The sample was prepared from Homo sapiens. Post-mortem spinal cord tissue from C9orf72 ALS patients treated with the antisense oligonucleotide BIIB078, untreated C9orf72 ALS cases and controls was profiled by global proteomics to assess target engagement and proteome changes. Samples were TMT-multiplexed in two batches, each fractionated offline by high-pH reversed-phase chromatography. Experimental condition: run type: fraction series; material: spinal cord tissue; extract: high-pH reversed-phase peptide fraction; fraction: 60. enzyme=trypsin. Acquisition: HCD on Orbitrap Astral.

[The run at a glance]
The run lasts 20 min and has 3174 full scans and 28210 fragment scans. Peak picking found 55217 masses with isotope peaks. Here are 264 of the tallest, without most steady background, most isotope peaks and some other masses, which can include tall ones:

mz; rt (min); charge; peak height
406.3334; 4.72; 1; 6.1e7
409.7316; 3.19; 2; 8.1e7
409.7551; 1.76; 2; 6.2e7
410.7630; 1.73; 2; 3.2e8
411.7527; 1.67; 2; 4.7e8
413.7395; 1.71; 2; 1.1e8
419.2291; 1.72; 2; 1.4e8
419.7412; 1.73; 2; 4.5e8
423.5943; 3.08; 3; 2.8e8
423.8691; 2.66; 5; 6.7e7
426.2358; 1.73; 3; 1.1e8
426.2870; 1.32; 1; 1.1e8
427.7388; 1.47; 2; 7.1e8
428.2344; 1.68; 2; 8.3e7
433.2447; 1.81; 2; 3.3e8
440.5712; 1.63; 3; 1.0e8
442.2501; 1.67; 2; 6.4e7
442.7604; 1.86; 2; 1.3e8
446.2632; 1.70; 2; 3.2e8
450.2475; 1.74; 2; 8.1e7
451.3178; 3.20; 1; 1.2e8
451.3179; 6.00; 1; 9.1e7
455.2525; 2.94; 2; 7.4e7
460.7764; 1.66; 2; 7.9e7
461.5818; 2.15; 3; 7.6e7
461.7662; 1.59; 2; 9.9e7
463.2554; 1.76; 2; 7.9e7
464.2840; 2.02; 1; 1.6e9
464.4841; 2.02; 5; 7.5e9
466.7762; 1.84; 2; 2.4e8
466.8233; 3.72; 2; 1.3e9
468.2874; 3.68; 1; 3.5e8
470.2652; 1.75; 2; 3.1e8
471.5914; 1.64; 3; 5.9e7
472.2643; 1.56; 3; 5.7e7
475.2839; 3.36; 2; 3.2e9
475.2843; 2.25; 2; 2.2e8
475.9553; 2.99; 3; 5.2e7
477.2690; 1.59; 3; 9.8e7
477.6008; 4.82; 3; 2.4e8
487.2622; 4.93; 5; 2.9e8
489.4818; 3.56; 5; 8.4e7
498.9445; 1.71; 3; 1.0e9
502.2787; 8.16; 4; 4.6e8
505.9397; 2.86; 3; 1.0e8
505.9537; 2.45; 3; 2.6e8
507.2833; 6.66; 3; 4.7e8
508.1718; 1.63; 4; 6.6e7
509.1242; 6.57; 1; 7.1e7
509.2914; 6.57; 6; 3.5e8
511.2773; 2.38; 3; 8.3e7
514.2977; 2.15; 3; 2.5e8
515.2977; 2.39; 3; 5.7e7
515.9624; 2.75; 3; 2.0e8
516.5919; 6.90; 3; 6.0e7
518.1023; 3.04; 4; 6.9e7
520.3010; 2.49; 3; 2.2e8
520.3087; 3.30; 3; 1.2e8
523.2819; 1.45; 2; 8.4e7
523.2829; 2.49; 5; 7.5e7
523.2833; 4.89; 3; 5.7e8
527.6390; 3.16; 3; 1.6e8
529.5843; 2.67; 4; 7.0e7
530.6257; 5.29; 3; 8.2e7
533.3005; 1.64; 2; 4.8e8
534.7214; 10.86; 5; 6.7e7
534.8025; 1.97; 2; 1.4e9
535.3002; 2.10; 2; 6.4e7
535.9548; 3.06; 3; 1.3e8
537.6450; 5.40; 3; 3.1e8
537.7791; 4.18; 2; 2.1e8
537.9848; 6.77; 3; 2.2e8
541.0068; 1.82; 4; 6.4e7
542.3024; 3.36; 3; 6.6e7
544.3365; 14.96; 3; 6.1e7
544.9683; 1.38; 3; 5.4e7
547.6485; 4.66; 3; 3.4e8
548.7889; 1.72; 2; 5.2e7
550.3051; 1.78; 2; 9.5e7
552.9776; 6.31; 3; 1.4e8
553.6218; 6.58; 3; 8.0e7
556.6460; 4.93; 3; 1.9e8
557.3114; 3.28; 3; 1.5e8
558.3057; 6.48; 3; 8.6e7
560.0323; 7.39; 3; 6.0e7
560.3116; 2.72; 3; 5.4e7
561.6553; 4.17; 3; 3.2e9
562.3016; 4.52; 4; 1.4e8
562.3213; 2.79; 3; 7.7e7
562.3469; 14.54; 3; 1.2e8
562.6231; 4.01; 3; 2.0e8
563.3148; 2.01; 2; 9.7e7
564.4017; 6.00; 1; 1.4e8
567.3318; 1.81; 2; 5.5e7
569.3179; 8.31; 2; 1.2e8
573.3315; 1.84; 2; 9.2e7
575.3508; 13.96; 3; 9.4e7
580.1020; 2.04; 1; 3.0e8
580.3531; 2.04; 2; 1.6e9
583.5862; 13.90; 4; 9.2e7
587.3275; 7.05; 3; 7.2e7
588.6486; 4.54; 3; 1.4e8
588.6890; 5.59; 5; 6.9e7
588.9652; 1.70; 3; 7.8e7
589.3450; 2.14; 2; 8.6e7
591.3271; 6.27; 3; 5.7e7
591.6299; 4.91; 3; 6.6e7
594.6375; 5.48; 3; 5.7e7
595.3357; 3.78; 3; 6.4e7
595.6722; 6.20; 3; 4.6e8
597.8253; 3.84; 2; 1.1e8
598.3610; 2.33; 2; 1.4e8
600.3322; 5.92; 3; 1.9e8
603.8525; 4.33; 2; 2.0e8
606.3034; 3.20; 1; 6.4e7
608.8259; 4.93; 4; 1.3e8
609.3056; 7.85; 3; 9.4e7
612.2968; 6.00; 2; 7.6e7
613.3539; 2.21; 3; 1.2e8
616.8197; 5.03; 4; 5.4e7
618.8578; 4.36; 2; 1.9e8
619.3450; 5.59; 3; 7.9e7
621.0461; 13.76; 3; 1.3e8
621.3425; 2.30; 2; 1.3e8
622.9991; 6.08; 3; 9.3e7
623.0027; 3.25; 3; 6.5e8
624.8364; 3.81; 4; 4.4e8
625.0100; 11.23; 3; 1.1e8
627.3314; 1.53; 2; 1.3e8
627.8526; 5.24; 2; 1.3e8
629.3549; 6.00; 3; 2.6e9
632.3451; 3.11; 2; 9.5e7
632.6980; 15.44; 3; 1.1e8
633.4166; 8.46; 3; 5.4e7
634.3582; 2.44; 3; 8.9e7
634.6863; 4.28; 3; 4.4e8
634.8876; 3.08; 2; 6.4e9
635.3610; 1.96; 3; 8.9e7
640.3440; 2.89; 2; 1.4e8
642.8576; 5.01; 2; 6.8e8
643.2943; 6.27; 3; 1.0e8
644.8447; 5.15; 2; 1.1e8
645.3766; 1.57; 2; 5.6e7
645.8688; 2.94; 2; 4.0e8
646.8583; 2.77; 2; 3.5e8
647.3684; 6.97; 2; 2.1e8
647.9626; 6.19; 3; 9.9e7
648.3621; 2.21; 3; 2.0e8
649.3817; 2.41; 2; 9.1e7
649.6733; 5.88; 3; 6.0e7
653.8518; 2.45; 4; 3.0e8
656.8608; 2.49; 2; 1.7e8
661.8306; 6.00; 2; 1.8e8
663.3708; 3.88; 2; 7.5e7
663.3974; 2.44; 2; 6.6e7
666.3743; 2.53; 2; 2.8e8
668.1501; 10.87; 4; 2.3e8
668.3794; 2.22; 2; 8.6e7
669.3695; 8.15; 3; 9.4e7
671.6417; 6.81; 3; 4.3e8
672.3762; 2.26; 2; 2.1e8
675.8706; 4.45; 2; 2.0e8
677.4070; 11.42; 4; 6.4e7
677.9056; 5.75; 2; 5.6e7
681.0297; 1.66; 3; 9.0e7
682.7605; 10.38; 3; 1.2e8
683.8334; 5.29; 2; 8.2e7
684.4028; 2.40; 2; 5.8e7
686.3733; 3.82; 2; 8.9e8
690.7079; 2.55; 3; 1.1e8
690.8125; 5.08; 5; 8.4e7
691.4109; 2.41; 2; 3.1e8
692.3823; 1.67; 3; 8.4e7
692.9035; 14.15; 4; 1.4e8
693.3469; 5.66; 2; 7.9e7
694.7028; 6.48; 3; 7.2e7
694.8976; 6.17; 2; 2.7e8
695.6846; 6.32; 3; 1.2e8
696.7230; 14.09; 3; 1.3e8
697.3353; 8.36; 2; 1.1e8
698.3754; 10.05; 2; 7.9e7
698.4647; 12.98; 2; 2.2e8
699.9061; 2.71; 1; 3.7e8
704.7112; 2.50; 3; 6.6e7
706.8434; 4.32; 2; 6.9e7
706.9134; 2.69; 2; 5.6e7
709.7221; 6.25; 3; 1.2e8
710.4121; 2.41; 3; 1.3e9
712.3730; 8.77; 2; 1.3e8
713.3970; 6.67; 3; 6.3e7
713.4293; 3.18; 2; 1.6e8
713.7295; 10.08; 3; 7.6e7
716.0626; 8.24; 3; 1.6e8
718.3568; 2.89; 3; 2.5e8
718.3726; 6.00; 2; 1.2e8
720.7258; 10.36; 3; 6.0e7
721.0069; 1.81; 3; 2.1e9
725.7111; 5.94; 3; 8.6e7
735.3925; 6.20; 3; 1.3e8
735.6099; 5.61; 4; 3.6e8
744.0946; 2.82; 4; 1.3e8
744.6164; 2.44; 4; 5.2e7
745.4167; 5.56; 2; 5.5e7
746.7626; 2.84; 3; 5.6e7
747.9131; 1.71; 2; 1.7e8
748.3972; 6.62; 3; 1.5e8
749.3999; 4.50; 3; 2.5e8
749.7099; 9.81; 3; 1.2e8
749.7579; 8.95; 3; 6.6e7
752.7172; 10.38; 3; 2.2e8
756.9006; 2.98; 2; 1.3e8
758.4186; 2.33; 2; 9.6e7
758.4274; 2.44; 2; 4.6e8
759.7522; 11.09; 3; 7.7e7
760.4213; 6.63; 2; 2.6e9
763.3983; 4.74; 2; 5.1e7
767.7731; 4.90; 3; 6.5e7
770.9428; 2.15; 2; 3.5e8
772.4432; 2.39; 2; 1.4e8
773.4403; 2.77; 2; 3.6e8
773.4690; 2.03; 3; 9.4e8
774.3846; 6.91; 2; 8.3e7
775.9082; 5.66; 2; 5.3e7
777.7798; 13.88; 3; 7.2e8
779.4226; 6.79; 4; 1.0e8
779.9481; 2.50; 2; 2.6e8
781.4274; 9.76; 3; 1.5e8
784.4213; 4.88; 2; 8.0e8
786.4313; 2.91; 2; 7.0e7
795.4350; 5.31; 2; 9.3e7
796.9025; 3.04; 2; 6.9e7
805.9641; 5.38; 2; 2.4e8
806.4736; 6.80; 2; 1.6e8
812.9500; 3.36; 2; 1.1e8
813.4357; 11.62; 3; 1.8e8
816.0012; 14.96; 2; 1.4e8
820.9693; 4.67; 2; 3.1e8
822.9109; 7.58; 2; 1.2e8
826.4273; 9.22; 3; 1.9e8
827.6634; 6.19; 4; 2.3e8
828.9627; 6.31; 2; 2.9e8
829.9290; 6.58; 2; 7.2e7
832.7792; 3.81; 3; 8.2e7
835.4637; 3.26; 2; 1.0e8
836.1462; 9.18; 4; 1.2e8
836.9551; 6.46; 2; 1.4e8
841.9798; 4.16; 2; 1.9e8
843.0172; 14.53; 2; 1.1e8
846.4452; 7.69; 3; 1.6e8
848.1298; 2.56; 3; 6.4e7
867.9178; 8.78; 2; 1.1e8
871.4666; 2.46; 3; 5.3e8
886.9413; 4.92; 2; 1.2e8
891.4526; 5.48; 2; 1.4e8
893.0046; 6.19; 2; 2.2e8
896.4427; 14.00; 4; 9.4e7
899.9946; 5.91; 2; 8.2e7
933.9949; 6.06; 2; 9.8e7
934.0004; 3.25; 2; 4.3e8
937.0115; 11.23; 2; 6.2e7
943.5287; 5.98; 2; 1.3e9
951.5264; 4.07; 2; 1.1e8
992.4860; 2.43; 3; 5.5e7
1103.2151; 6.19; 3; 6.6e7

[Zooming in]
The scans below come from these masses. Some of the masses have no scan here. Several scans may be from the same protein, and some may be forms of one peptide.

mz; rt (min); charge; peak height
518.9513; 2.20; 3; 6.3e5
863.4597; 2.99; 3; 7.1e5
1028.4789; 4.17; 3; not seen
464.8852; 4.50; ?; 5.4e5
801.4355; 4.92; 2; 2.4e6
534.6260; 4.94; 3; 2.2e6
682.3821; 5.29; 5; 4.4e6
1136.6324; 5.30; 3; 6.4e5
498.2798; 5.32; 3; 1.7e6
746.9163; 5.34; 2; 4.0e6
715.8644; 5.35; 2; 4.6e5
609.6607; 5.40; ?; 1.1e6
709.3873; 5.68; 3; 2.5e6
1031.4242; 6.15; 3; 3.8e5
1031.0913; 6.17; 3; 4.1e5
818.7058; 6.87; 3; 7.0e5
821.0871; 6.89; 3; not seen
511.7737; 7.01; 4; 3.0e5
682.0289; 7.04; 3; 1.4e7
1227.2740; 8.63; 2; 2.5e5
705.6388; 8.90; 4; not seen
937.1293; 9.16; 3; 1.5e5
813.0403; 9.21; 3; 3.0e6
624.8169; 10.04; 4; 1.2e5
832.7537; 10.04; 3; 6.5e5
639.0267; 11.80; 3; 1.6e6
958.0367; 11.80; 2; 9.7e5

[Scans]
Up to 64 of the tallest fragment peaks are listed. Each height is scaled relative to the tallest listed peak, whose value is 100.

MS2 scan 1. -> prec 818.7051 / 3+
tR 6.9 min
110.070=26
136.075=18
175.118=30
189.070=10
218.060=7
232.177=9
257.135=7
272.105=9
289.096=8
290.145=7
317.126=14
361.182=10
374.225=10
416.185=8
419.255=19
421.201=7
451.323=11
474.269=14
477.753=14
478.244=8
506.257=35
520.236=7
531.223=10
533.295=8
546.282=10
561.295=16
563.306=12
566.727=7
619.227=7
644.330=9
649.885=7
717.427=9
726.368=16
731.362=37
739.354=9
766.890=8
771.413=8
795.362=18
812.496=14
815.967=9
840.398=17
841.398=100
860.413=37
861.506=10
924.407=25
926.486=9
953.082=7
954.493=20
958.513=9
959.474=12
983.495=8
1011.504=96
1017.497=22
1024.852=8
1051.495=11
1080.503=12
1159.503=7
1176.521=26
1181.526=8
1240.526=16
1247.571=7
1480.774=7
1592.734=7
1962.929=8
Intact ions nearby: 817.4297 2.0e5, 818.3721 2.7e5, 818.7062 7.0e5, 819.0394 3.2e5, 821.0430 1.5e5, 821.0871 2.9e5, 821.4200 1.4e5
Assignment: [TMTpro]-NGSYDIGMAC[Carbamidomethyl]GVESM[Oxidation]SLADR via the M+1 peak
Match probability: 99%
From: 3-ketoacyl-CoA thiolase, peroxisomal (ACAA1, P09110)
Assignments:
841.40,b5
1011.50,b7
731.36,y7-CH4SO
860.41,y8-CH4SO
175.12,y1
1176.52,y11-CH4SO
924.41,y8
954.49,b6
419.26,b1
795.36,y7
136.08,imm. Y
561.30,y5
726.37,b4
1240.53,y11
474.27,y4
317.13,int(C[Carbamidomethyl]GV)
959.47,y9-CH4SO
563.31,b3
1080.50,y10
361.18,y3
189.07,int(GM)
546.28,b3-NH3
644.33,y6-CH4SO
926.49,a6
289.10,int(AC[Carbamidomethyl]G)
218.06,int(C[Carbamidomethyl]G)
1247.57,y12-CH4SO
290.15,y2

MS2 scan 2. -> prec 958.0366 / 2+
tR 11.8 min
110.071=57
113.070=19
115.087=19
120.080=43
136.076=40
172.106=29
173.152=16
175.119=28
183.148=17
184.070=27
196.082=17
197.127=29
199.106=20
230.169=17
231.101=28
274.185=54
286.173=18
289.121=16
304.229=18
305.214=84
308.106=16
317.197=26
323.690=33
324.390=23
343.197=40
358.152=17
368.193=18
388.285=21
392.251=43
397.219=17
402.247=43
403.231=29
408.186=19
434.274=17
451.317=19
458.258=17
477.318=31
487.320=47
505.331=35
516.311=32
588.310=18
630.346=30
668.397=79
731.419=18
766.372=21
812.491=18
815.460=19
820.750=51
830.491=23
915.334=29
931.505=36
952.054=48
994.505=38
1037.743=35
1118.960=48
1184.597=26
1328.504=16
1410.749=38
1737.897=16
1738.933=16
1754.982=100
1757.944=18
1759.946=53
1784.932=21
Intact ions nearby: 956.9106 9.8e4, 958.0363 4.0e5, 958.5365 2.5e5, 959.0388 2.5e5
Assignment: [TMTpro]-SLPEVPETIELEVR
Match probability: 99%
From: Basement membrane-specific heparan sulfate proteoglycan core protein (HSPG2, P98160)
Assignments:
305.21,tag ion
274.19,y2
487.32,b2-H2O
392.25,b1
1410.75,y12
505.33,b2
516.31,y4
403.23,y3
175.12,y1
830.49,b5
812.49,b5-H2O
731.42,b4

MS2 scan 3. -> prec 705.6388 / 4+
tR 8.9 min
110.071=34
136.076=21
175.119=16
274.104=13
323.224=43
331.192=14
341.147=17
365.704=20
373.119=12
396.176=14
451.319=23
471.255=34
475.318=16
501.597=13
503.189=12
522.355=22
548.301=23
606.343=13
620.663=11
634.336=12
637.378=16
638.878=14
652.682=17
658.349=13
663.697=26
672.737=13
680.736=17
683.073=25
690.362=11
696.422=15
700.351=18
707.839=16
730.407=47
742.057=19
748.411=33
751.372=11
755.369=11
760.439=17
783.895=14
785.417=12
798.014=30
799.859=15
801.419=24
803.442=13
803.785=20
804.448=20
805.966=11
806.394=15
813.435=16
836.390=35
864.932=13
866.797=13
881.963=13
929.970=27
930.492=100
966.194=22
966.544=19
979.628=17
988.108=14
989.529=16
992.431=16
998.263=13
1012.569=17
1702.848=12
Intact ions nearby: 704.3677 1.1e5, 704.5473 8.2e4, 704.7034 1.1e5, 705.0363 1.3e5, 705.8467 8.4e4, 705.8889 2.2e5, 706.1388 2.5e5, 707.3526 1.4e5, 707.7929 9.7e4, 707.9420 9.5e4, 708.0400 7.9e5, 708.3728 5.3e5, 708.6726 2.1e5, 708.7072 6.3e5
Assignment: [TMTpro]-DQISVLPNEQDLVREEAQK[TMTpro]
Match probability: 90%
From: C-Jun-amino-terminal kinase-interacting protein 4 (SPAG9, O60271)
Assignments:
930.49,y13 2+
730.41,b4-H2O
748.41,b4
548.30,b2
451.32,y1
341.15,int(PNE)
638.88,y8 2+
658.35,y14 3+
881.96,y12 2+
620.66,y13 3+

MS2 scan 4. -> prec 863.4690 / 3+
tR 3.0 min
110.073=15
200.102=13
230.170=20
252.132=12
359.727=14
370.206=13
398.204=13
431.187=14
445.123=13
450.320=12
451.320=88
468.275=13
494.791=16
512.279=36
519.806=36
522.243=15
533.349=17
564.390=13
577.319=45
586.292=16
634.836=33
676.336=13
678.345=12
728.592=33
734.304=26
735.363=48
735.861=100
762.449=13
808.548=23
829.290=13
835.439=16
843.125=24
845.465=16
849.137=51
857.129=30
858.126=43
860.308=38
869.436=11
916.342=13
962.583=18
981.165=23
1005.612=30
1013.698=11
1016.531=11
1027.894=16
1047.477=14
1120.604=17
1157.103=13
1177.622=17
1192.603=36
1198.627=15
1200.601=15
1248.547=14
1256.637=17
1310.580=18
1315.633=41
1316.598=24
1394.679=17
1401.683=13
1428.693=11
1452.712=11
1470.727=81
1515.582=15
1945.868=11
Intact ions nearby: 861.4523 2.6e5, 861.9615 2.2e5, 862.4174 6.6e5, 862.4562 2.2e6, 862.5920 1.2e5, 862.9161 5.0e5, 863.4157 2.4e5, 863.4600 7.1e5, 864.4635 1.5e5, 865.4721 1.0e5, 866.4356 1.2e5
Assignment: [TMTpro]-AK[TMTpro]DDDDSDIPTAQ[Deamidated]RK[TMTpro]
Match probability: 90%
From: C-Jun-amino-terminal kinase-interacting protein 4 (SPAG9, O60271)
Assignments:
735.86,b8 2+
451.32,y1
1470.73,b8
577.32,b5 2+
519.81,b4 2+
634.84,b6 2+
1005.61,y6
808.55,b2
494.79,y6-NH3 2+
678.35,b7 2+
1452.71,b8-H2O

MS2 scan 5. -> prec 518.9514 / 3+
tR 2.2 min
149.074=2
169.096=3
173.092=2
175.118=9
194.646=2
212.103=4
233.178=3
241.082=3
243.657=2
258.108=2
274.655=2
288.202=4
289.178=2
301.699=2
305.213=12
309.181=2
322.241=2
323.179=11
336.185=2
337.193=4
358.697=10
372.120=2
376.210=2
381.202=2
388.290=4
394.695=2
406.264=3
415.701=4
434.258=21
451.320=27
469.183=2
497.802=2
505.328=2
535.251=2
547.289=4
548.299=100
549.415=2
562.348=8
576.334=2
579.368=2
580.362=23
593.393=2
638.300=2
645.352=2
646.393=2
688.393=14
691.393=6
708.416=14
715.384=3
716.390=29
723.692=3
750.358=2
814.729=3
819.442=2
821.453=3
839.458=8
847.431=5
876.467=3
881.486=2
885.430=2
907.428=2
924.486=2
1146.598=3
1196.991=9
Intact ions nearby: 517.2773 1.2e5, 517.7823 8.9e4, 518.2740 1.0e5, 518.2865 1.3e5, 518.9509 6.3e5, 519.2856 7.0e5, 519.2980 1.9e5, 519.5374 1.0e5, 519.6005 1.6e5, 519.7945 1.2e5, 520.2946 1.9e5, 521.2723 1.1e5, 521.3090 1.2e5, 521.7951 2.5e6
Assignment: [TMTpro]-ENPAMQEK[TMTpro]
Match probability: 99%
From: C-Jun-amino-terminal kinase-interacting protein 4 (SPAG9, O60271)
Assignments:
548.30,b2
716.39,b4
451.32,y1
580.36,y2
434.26,b1
708.42,y3
688.39,a4
305.21,tag ion
562.35,y2-H2O
839.46,y4
691.39,y3-NH3
847.43,b5
212.10,int(NP)
821.45,y4-H2O
406.26,a1
169.10,int(PA)
645.35,b3
258.11,int(QE)

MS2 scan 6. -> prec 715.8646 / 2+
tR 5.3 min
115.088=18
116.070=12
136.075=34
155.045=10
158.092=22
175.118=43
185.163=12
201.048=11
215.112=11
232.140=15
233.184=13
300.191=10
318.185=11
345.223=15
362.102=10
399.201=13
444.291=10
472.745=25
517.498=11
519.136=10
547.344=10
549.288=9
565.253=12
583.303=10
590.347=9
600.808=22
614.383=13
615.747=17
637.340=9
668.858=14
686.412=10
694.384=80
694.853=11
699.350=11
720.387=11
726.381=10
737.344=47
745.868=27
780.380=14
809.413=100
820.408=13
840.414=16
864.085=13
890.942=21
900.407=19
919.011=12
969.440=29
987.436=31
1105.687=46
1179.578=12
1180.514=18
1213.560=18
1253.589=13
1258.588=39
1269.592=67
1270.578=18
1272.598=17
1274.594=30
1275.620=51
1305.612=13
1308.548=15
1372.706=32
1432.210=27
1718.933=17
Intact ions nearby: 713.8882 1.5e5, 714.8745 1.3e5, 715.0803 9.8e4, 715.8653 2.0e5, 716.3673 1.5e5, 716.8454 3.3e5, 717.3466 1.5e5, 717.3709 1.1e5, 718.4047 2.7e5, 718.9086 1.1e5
Assignment: [TMTpro]-AMDDYSVIGR
Match probability: 99%
From: Selenocysteine-specific elongation factor (EEFSEC, P57772)
Assignments:
809.41,y7
694.38,y6
737.34,b4
175.12,y1
136.08,imm. Y
987.44,b6
158.09,y1-NH3
900.41,b5
345.22,y3
232.14,y2
215.11,y2-NH3
362.10,int(MDD)
300.19,int(SVI)
444.29,y4

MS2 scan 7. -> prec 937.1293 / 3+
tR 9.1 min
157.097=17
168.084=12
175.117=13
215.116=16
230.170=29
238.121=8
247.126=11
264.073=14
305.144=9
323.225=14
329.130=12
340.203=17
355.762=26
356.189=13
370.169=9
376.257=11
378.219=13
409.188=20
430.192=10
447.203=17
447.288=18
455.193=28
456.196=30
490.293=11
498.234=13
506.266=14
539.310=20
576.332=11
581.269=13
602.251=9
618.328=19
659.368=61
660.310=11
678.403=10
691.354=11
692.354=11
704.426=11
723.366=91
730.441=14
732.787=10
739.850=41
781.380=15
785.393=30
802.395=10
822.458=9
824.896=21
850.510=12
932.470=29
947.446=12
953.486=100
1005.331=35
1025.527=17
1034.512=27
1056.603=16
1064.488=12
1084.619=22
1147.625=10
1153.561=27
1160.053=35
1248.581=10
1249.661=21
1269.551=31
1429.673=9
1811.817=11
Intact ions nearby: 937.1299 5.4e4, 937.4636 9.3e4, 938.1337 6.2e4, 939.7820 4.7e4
Assignment: [TMTpro]-AAEM[Oxidation]VPDLPSPPMEAPAPASNPSGR
Match probability: 90%
From: TOM1-like protein 2 (TOM1L2, Q6ZVM7)
Assignments:
953.49,y10
723.37,b4
659.37,b4-CH4SO
739.85,y15 2+
785.39,y8
455.19,int(PPME)
1153.56,y12
1034.51,b7
447.29,b2
215.12,y2-NH3
175.12,y1
576.33,b3
376.26,b1
370.17,int(PASN)

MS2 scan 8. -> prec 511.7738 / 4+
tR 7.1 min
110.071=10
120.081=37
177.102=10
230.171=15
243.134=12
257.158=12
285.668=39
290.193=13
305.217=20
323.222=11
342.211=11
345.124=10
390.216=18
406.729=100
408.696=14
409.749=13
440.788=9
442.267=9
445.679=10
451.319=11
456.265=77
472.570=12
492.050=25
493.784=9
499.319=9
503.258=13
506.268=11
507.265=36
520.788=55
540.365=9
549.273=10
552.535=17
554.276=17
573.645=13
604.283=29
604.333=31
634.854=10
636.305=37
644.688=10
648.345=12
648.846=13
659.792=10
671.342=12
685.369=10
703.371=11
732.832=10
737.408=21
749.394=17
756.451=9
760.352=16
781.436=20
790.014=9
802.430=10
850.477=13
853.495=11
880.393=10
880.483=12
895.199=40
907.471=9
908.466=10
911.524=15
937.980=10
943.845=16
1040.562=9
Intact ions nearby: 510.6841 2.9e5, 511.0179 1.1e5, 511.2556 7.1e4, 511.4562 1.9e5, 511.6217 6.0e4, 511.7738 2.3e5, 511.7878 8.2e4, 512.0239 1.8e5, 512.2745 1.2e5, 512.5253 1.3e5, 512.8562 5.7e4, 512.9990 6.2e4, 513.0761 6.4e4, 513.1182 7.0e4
Assignment: [TMTpro]-AHGLEVEPSALEQGFR
Match probability: 99%
From: Haloacid dehalogenase-like hydrolase domain-containing protein 3 (HDHD3, Q9BSH5)
Assignments:
406.73,b5 2+
456.27,b6 2+
520.79,b7 2+
285.67,b3 2+
120.08,imm. F
636.31,y5
507.27,y4
749.39,y6
911.52,b6
648.85,b10 2+ M+1
648.35,b10 2+
243.13,int(LE)
257.16,b2 2+
342.21,b4 2+
908.47,y8 M+1
802.43,y7-H2O
110.07,imm. H
1040.56,b7
907.47,y8

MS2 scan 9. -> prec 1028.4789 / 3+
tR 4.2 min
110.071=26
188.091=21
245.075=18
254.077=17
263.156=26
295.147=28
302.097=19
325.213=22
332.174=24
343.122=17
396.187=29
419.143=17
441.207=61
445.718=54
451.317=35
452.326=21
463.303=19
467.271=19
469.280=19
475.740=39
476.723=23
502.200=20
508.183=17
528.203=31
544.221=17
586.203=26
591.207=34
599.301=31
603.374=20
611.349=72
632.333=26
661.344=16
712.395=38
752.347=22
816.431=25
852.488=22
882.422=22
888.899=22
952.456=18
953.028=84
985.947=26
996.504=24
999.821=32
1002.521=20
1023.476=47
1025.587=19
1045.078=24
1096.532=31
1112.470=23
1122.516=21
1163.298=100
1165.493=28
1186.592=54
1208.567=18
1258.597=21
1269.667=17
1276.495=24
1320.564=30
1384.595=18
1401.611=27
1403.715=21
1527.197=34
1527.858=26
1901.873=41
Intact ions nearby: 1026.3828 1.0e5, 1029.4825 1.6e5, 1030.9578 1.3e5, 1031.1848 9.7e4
Assignment: [TMTpro]-GGSC[Carbamidomethyl]SQAAC[Carbamidomethyl]SNSAQGSDESLITC[Carbamidomethyl]K[TMTpro]
Match probability: 90%
From: HLA class I histocompatibility antigen, C alpha chain (HLA-C, P10321)
Assignments:
611.35,y2
1023.48,b8
712.40,y3
451.32,y1
1165.49,b9-H2O
1025.59,y6
952.46,b7
1384.60,b11
1269.67,y8

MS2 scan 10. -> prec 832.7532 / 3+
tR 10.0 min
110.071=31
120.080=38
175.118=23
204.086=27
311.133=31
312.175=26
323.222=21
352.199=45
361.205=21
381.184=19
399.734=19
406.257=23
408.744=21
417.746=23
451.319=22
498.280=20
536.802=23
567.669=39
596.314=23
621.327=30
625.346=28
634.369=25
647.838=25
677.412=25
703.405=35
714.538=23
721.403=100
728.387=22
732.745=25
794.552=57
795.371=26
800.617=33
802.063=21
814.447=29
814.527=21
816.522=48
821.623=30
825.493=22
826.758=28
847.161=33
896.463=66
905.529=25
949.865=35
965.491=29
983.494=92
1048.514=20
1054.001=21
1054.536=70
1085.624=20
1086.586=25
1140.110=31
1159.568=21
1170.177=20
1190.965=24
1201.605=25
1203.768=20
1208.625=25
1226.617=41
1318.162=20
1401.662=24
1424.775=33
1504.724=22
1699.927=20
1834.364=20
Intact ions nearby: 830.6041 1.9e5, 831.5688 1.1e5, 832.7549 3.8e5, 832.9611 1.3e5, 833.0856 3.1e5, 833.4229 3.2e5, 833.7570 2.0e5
Assignment: [TMTpro]-DTLSIASTDSFASAAELAEHR
Match probability: 99%
From: Mitoguardin 1 (MIGA1, Q8NAN2)
Assignments:
721.40,b4
983.49,y9
1054.54,y10
896.46,y8
120.08,imm. F
703.41,b4-H2O
110.07,imm. H
965.49,y9-H2O
625.35,y5
826.76,precursor-H2O 3+
312.18,y2
905.53,b6
634.37,b3
1201.61,y11
1208.63,b9
175.12,y1
1504.72,y14

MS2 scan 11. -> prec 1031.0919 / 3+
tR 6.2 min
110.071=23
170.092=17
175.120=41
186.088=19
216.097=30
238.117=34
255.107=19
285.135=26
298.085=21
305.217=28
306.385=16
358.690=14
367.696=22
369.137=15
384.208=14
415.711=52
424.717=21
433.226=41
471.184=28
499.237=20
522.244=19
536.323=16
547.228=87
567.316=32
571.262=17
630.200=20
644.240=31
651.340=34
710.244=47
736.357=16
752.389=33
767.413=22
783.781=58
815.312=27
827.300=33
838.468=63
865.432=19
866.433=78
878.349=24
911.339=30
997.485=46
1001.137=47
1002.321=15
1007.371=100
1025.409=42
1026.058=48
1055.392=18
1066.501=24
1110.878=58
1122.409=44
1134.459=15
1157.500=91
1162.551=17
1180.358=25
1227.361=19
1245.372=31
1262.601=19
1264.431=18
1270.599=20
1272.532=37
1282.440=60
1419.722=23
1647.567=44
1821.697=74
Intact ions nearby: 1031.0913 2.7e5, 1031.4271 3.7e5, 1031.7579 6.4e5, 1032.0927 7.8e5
Assignment: [TMTpro]-C[Carbamidomethyl]VSTNMC[Carbamidomethyl]IPASFHC[Carbamidomethyl]DEESDC[Carbamidomethyl]PDR
Match probability: 99%
From: Basement membrane-specific heparan sulfate proteoglycan core protein (HSPG2, P98160)
Assignments:
1007.37,y8
1157.50,b7
547.23,y4
866.43,b5
1821.70,y15
1282.44,y10
783.78,y12 2+
710.24,y11 2+
997.49,b6
1122.41,y9
1025.41,precursor-NH3 3+
175.12,y1
651.34,b3
752.39,b4
827.30,y13 2+
644.24,y5-H2O
911.34,y15 2+
216.10,int(TN)
285.14,int(FH)
110.07,imm. H
1270.60,b8
1264.43,y10-H2O
536.32,a2

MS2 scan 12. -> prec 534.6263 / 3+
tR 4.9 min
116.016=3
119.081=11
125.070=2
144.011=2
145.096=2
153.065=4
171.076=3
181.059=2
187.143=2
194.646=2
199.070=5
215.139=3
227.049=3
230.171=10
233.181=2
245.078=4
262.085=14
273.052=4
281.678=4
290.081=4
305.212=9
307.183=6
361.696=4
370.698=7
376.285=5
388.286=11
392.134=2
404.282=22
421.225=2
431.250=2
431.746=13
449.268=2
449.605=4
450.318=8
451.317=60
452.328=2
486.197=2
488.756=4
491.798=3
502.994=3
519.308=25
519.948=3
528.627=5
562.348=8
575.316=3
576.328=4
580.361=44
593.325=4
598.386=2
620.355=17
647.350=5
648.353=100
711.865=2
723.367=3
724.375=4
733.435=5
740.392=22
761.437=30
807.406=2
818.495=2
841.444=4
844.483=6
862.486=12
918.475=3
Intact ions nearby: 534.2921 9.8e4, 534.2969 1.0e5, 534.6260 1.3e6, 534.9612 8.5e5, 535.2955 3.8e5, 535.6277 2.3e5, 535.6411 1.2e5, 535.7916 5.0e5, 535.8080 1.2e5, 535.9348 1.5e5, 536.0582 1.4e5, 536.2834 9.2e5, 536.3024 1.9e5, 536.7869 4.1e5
Assignment: [TMTpro]-VDELTC[Carbamidomethyl]EK[TMTpro]
Match probability: 99%
From: C-Jun-amino-terminal kinase-interacting protein 4 (SPAG9, O60271)
Assignments:
648.35,b3
451.32,y1
580.36,y2
761.44,b4
519.31,b2
740.39,y3
404.28,b1
620.36,a3
262.09,int(TC[Carbamidomethyl])
862.49,b5
305.21,tag ion
562.35,y2-H2O
370.70,y3 2+
844.48,b5-H2O
528.63,precursor-H2O 3+
376.29,a1
841.44,y4
361.70,y3-H2O 2+
290.08,int(C[Carbamidomethyl]E)
245.08,int(DE)
281.68,y2-H2O 2+
723.37,y3-NH3
215.14,int(LT)
187.14,int(LT-CO)
421.23,y4 2+

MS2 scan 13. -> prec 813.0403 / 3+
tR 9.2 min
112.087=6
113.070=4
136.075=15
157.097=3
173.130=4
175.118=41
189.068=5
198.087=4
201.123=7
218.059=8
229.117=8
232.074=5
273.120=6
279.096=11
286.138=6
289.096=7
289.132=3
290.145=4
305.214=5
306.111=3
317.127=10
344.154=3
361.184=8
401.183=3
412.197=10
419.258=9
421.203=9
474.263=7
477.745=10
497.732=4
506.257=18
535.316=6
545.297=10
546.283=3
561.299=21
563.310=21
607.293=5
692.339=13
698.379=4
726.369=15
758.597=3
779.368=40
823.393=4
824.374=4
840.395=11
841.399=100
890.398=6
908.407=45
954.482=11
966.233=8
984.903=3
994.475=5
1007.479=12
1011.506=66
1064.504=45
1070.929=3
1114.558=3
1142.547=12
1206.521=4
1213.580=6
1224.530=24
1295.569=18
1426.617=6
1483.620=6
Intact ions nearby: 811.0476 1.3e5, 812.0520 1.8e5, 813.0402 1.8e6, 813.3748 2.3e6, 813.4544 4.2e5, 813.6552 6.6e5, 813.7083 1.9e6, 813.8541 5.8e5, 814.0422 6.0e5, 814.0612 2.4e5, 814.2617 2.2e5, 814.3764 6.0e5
Assignment: [TMTpro]-NGSYDIGMAC[Carbamidomethyl]GVESMSLADR
Match probability: 99%
From: 3-ketoacyl-CoA thiolase, peroxisomal (ACAA1, P09110)
Assignments:
841.40,b5
1011.51,b7
908.41,y8
1064.50,y10
175.12,y1
779.37,y7
1224.53,y11
563.31,b3
561.30,y5
1295.57,y12
136.08,imm. Y
726.37,b4
692.34,y6
1142.55,b8
1007.48,y9
954.48,b6
279.10,int(YD)
545.30,b3-H2O
317.13,int(C[Carbamidomethyl]GV)
419.26,b1
218.06,int(C[Carbamidomethyl]G)
361.18,y3
229.12,int(DI)
201.12,int(SL)
289.10,int(AC[Carbamidomethyl]G)
474.26,y4
112.09,imm. R-NH3
1213.58,b9
1483.62,y14
535.32,a3
286.14,int(DIG)
890.40,y8-H2O
1426.62,y13
273.12,y2-NH3
232.07,int(AC[Carbamidomethyl])
189.07,int(GM)
305.21,tag ion
994.48,b7-NH3
1206.52,y11-H2O
290.15,y2
823.39,b5-H2O
173.13,int(SL-CO)
824.37,b5-NH3
698.38,a4
157.10,int(GV)
344.15,y3-NH3
546.28,b3-NH3
306.11,int(SMS)

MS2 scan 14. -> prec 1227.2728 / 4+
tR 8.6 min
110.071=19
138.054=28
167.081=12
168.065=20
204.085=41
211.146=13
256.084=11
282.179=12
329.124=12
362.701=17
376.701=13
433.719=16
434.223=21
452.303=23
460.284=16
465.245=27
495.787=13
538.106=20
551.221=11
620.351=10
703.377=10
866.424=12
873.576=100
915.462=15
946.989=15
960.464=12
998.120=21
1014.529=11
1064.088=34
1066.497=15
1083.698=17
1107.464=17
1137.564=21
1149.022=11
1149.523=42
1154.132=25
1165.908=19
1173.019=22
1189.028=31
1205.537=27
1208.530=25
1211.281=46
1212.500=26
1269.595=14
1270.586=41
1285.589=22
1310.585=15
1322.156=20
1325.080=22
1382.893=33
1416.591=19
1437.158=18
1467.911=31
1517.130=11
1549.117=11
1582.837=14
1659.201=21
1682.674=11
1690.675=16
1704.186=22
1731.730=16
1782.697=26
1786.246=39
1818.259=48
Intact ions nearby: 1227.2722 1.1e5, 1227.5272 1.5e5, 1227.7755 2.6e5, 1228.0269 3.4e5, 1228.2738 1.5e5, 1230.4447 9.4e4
Assignment: [TMTpro]-C[Carbamidomethyl]VSTNMC[Carbamidomethyl]IPASFHC[Carbamidomethyl]DEESDC[Carbamidomethyl]PDRSDEFGC[Carbamidomethyl]M[Oxidation]PPQVVTPPR via the M+1 peak
Match probability: 20%
Alternatives: [TMTpro]-C[Carbamidomethyl]VSTNMC[Carbamidomethyl]IP[Oxidation]ASFHC[Carbamidomethyl]DEESDC[Carbamidomethyl]PDRSDEFGC[Carbamidomethyl]MPPQVVTPPR via the M+1 peak (20%)
Localization is not certain.
From: Basement membrane-specific heparan sulfate proteoglycan core protein (HSPG2, P98160), if the peptide is right
Assignments (first sequence):
1818.26,y31 2+
1270.59,b8
1786.25,y31-CH4SO 2+
465.25,b1
1212.50,y31 3+
110.07,imm. H
1107.46,b16 2+
1690.68,y28 2+
495.79,y9 2+
866.42,b5

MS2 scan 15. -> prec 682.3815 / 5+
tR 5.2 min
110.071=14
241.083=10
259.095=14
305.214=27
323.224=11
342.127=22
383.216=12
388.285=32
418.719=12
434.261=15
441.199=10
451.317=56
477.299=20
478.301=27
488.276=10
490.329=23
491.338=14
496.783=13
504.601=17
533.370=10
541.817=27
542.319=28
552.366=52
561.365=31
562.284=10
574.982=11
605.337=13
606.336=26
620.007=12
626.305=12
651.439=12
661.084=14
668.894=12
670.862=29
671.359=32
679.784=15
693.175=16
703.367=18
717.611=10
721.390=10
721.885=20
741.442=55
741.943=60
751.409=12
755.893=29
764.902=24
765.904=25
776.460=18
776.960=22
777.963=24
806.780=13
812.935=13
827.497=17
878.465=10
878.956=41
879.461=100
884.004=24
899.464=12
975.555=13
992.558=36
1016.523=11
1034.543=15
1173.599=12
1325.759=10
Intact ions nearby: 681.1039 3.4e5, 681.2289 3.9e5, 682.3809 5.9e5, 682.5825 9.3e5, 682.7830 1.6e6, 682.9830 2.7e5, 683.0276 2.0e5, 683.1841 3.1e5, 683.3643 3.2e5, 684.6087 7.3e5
Assignment: [TMTpro]-ESK[TMTpro]EEETSIDVAGK[TMTpro]PN[Deamidated]EVTK[TMTpro]
Match probability: 95%
From: Monocarboxylate transporter 1 (SLC16A1, P53985)
Assignments:
741.94,y8 2+ M+1
451.32,y1
741.44,y8 2+
552.37,y2
878.96,b10 2+
992.56,y6
671.36,b6 2+ M+1
561.37,int(AGK[TMTpro])
670.86,b6 2+
755.89,b8-H2O 2+
542.32,b4 2+ M+1
305.21,tag ion
541.82,b4 2+
606.34,b5 2+
764.90,b8 2+
884.00,y11 2+
776.96,y9 2+
342.13,int(PN[Deamidated]E)
477.30,b3 2+
434.26,b1
812.94,b9-NH3 2+
975.56,y13-NH3 2+
496.78,y6 2+
651.44,y3
488.28,y6-NH3 2+
441.20,int(PN[Deamidated]EV)
721.39,b7 2+
878.47,y5-NH3

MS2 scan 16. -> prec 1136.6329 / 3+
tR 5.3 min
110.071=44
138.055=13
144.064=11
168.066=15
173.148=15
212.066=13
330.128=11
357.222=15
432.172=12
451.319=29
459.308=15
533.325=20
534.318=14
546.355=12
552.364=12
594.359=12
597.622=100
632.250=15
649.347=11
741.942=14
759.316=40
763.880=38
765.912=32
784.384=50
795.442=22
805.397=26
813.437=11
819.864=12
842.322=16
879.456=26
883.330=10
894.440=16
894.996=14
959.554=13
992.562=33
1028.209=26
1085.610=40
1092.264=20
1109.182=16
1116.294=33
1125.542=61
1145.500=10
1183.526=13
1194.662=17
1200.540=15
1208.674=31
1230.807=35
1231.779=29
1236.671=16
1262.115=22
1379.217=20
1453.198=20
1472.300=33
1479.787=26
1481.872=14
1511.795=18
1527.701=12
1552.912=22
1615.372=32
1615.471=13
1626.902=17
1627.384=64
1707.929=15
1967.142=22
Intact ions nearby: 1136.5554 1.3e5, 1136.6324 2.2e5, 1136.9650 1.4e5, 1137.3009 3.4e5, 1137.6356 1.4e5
Same neutral mass as scan 15, in a different charge state and at about the same time. Shared peaks include scan 15's y1, y2 and y6.
Assignment: [TMTpro]-ESK[TMTpro]EEETSIDVAGK[TMTpro]PN[Deamidated]EVTK[TMTpro]
Match probability: 60%
From: Monocarboxylate transporter 1 (SLC16A1, P53985), if the peptide is right
Assignments:
992.56,y6
1208.67,b14 2+
451.32,y1
1967.14,y13
1552.91,y9
1379.22,b17 2+
1511.80,b8-NH3
1194.66,b5-NH3
1481.87,y8
552.36,y2

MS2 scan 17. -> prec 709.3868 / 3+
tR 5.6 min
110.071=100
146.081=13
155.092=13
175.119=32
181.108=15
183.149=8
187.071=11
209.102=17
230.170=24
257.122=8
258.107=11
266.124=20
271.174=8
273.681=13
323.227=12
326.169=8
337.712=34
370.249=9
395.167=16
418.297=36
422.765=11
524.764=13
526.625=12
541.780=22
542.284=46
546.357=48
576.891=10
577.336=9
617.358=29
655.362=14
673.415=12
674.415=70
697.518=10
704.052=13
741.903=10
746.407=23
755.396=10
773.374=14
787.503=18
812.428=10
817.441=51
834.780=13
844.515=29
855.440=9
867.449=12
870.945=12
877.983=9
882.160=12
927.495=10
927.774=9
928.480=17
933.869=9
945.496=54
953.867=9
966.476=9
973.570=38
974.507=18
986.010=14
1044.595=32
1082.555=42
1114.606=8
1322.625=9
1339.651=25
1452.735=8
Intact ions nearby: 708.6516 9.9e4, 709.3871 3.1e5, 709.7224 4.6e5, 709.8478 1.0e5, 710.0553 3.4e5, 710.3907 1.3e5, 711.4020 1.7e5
Assignment: [TMTpro]-LQQLGEAHQAETEVLR
Match probability: 99%
From: Nuclear mitotic apparatus protein 1 (NUMA1, Q14980)
Assignments:
110.07,imm. H
674.42,b3
945.50,y8
817.44,y7
546.36,b2
1082.56,y9
973.57,b6
418.30,b1
175.12,y1
1044.60,b7
844.52,b5
617.36,y5
1339.65,y12
746.41,y6
541.78,y9 2+
266.12,int(HQ)
787.50,b4
209.10,int(AH)
928.48,y8-NH3
395.17,int(GEAH)
181.11,int(AH-CO)
655.36,b9 2+
187.07,int(GE)
258.11,int(GEA)
755.40,b11 2+
927.50,y8-H2O
370.25,y3-NH3
1322.63,y12-NH3
257.12,int(QQ)
1452.74,y13
271.17,y2-NH3

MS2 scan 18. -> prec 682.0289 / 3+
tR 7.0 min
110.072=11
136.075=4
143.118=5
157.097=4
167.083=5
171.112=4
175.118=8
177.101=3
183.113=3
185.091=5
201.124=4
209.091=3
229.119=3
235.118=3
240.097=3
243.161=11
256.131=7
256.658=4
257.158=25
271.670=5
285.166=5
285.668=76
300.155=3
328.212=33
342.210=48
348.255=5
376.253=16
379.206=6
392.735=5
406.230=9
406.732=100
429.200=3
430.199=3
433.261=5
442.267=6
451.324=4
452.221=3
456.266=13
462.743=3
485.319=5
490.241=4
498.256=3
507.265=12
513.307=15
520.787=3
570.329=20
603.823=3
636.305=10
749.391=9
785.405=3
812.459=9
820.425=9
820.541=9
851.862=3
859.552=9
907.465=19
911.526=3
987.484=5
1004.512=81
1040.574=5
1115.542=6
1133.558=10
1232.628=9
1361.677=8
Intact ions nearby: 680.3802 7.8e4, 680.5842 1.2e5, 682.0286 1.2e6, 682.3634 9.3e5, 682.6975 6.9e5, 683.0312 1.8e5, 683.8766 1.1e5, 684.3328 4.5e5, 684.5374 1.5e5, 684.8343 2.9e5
Same neutral mass as scan 8, in a different charge state and at about the same time. Recurring here: that scan's b6, b6 2+, b7, b7 2+, y4, y5, y6 and y8.
Assignment: [TMTpro]-AHGLEVEPSALEQGFR
Match probability: 99%
From: Haloacid dehalogenase-like hydrolase domain-containing protein 3 (HDHD3, Q9BSH5)
Assignments:
406.73,b5 2+
1004.51,y9
285.67,b3 2+
342.21,b4 2+
257.16,b2 2+
570.33,b3
907.47,y8
376.25,b1
513.31,b2
456.27,b6 2+
507.27,y4
110.07,imm. H
636.31,y5
1133.56,y10
1232.63,y11
749.39,y6
812.46,b5
820.43,y7
1361.68,y12
175.12,y1
256.13,int(PSA)
1115.54,y10-H2O
379.21,y3
348.26,a1
143.12,int(GL-CO)
185.09,int(PS)
987.48,y9-NH3
485.32,a2
1040.57,b7
171.11,int(GL)
490.24,y4-NH3
201.12,int(EV-CO)
157.10,int(PS-CO)
520.79,b7 2+
498.26,int(PSALE)
229.12,int(EV)
911.53,b6
300.16,int(GLE)
603.82,b9-H2O 2+

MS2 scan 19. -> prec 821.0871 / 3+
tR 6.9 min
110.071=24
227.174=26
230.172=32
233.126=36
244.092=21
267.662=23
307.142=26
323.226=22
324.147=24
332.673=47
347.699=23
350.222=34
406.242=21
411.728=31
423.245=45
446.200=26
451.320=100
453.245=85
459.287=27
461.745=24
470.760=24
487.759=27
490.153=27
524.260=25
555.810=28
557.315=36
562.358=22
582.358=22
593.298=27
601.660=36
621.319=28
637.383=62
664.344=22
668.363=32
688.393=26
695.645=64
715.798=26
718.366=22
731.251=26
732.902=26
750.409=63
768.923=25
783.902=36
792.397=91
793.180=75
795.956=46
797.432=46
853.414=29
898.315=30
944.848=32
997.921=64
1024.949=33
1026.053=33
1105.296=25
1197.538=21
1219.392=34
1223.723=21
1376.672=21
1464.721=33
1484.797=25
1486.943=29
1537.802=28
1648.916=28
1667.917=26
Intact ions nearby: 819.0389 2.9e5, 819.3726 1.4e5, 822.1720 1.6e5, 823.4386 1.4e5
Assignment: [TMTpro]-C[Carbamidomethyl]QAQLLVYENEDDQK[TMTpro]
Match probability: 50%
From: Pleckstrin homology domain-containing family O member 2 (PLEKHO2, Q8TD55), if the peptide is right
Assignments:
451.32,y1
792.40,b4
593.30,b2
562.36,y2-NH3
664.34,b3

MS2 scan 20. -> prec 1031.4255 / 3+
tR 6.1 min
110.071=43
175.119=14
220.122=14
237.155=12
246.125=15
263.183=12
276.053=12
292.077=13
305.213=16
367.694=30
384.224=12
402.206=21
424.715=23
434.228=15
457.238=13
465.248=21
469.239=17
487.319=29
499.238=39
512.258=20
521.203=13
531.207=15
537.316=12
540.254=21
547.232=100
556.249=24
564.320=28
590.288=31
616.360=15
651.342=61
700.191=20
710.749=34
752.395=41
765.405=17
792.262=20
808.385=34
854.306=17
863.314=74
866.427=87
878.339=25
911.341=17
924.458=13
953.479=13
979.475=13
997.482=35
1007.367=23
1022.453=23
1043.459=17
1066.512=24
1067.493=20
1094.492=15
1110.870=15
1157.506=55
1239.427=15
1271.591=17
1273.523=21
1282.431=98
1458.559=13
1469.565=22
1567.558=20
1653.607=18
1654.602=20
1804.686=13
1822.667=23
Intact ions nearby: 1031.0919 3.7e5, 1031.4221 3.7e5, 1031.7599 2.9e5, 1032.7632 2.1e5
Assignment: [TMTpro]-C[Carbamidomethyl]VSTNMC[Carbamidomethyl]IPASFHC[Carbamidomethyl]DEESDC[Carbamidomethyl]PDR via the M+1 peak
Match probability: 99%
From: Basement membrane-specific heparan sulfate proteoglycan core protein (HSPG2, P98160)
Assignments:
547.23,y4
1282.43,y10
866.43,b5
651.34,b3
1157.51,b7
110.07,imm. H
752.40,b4
997.48,b6
564.32,b2
878.34,y7
1007.37,y8
465.25,b1
540.25,int(PASFH)
1654.60,y13 M+1
1653.61,y13
854.31,y14-NH3 2+
911.34,y15 2+
305.21,tag ion
175.12,y1
1804.69,y15-NH3
292.08,int(MC[Carbamidomethyl])
979.48,b6-H2O

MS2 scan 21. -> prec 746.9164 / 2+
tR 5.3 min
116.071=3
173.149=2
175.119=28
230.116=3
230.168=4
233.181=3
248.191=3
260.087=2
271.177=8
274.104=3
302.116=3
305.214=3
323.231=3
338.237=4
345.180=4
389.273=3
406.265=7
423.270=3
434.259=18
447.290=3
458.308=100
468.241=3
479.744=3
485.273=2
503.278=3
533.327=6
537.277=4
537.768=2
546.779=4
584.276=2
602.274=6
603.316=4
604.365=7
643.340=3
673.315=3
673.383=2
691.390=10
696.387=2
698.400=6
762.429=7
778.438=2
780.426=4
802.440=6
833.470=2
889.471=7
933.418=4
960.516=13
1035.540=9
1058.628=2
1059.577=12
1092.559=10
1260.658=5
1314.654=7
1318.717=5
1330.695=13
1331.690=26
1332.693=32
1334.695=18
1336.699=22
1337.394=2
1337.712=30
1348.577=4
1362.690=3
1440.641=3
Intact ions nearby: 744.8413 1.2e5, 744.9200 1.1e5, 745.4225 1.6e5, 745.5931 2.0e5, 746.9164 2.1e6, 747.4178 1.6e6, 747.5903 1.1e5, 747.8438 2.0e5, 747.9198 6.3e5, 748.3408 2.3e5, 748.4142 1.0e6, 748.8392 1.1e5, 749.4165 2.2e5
Assignment: [TMTpro]-EVASAASDGLLR
Match probability: 99%
From: Pleckstrin homology domain-containing family O member 2 (PLEKHO2, Q8TD55)
Assignments:
458.31,y4
175.12,y1
434.26,b1
960.52,y10
1059.58,y11
691.39,b4
1092.56,b9
1035.54,b8
271.18,y2-NH3
762.43,b5
604.37,b3
889.47,y9
406.27,a1
802.44,y8
533.33,b2
1318.72,b11
274.10,int(ASD)
305.21,tag ion
643.34,y6-NH3
833.47,b6
260.09,int(SDG)
673.38,b4-H2O

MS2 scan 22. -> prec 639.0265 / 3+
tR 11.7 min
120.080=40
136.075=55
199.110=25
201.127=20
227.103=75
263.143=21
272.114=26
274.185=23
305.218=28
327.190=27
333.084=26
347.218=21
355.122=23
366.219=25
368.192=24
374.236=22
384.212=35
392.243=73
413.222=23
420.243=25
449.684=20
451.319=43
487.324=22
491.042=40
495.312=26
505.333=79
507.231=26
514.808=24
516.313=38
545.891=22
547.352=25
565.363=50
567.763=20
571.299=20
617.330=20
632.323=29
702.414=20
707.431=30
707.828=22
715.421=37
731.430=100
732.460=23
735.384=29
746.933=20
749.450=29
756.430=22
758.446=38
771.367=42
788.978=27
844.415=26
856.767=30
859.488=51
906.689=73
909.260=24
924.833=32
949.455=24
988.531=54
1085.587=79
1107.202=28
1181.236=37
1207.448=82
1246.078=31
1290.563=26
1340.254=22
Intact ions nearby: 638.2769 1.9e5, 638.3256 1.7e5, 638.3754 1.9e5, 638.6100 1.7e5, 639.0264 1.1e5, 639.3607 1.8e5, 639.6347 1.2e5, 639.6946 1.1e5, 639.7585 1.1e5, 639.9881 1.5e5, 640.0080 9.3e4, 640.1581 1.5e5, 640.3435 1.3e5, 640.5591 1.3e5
The same neutral mass as scan 2, at another charge and at about the same time. Shared peaks include scan 2's b1, b2, b4, y2 and y4.
Assignment: [TMTpro]-SLPEVPETIELEVR
Match probability: 99%
From: Basement membrane-specific heparan sulfate proteoglycan core protein (HSPG2, P98160)
Assignments:
731.43,b4
505.33,b2
1085.59,y9
392.24,b1
988.53,y8
859.49,y7
516.31,y4
758.45,y6
274.19,y2
487.32,b2-H2O

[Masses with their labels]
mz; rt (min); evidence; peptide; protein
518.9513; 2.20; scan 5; [TMTpro]-ENPAMQEK[TMTpro]; SPAG9
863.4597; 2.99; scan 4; [TMTpro]-AK[TMTpro]DDDDSDIPTAQ[Deamidated]RK[TMTpro]; SPAG9
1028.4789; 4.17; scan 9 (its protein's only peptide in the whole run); [TMTpro]-GGSC[Carbamidomethyl]SQAAC[Carbamidomethyl]SNSAQGSDESLITC[Carbamidomethyl]K[TMTpro]; HLA-C (rests on one peptide)
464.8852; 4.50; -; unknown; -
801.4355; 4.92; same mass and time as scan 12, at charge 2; [TMTpro]-VDELTC[Carbamidomethyl]EK[TMTpro]; SPAG9
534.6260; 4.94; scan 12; [TMTpro]-VDELTC[Carbamidomethyl]EK[TMTpro]; SPAG9
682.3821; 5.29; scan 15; [TMTpro]-ESK[TMTpro]EEETSIDVAGK[TMTpro]PN[Deamidated]EVTK[TMTpro]; SLC16A1
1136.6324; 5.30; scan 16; [TMTpro]-ESK[TMTpro]EEETSIDVAGK[TMTpro]PN[Deamidated]EVTK[TMTpro] (uncertain); SLC16A1, if the peptide is right
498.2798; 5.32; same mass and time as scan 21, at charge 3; [TMTpro]-EVASAASDGLLR; PLEKHO2
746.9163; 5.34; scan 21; [TMTpro]-EVASAASDGLLR; PLEKHO2
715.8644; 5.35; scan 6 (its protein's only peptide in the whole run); [TMTpro]-AMDDYSVIGR; EEFSEC (rests on one peptide)
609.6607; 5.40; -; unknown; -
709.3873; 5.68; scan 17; [TMTpro]-LQQLGEAHQAETEVLR; NUMA1
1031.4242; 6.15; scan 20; [TMTpro]-C[Carbamidomethyl]VSTNMC[Carbamidomethyl]IPASFHC[Carbamidomethyl]DEESDC[Carbamidomethyl]PDR via the M+1 peak; HSPG2
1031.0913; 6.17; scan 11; [TMTpro]-C[Carbamidomethyl]VSTNMC[Carbamidomethyl]IPASFHC[Carbamidomethyl]DEESDC[Carbamidomethyl]PDR; HSPG2
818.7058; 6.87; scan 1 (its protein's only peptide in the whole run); [TMTpro]-NGSYDIGMAC[Carbamidomethyl]GVESM[Oxidation]SLADR via the M+1 peak; ACAA1 (rests on one peptide)
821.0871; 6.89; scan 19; [TMTpro]-C[Carbamidomethyl]QAQLLVYENEDDQK[TMTpro] (uncertain); PLEKHO2, if the peptide is right
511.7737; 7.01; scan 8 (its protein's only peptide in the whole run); [TMTpro]-AHGLEVEPSALEQGFR; HDHD3 (rests on one peptide)
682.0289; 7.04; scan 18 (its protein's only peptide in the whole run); [TMTpro]-AHGLEVEPSALEQGFR; HDHD3 (rests on one peptide)
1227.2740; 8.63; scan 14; [TMTpro]-C[Carbamidomethyl]VSTNMC[Carbamidomethyl]IPASFHC[Carbamidomethyl]DEESDC[Carbamidomethyl]PDRSDEFGC[Carbamidomethyl]M[Oxidation]PPQVVTPPR via the M+1 peak (only a guess); HSPG2, if the peptide is right
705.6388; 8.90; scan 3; [TMTpro]-DQISVLPNEQDLVREEAQK[TMTpro]; SPAG9
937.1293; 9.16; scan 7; [TMTpro]-AAEM[Oxidation]VPDLPSPPMEAPAPASNPSGR; TOM1L2
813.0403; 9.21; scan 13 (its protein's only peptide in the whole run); [TMTpro]-NGSYDIGMAC[Carbamidomethyl]GVESMSLADR; ACAA1 (rests on one peptide)
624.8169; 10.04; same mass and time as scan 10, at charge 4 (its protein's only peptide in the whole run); [TMTpro]-DTLSIASTDSFASAAELAEHR; MIGA1 (rests on one peptide)
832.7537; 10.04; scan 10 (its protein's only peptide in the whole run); [TMTpro]-DTLSIASTDSFASAAELAEHR; MIGA1 (rests on one peptide)
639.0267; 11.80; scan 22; [TMTpro]-SLPEVPETIELEVR; HSPG2
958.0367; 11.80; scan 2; [TMTpro]-SLPEVPETIELEVR; HSPG2

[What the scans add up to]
- Scans 2, 11, 20 and 22: 2 peptides of Basement membrane-specific heparan sulfate proteoglycan core protein (HSPG2, P98160). These scans cover residues 375-397 and 4222-4235 of its 4391 residues. Scan 14 may belong here too.
- Scans 3, 4, 5 and 12: 4 peptides of C-Jun-amino-terminal kinase-interacting protein 4 (SPAG9, O60271). These scans cover residues 438-445, 487-501, 540-547 and 946-964 of its 1321 residues.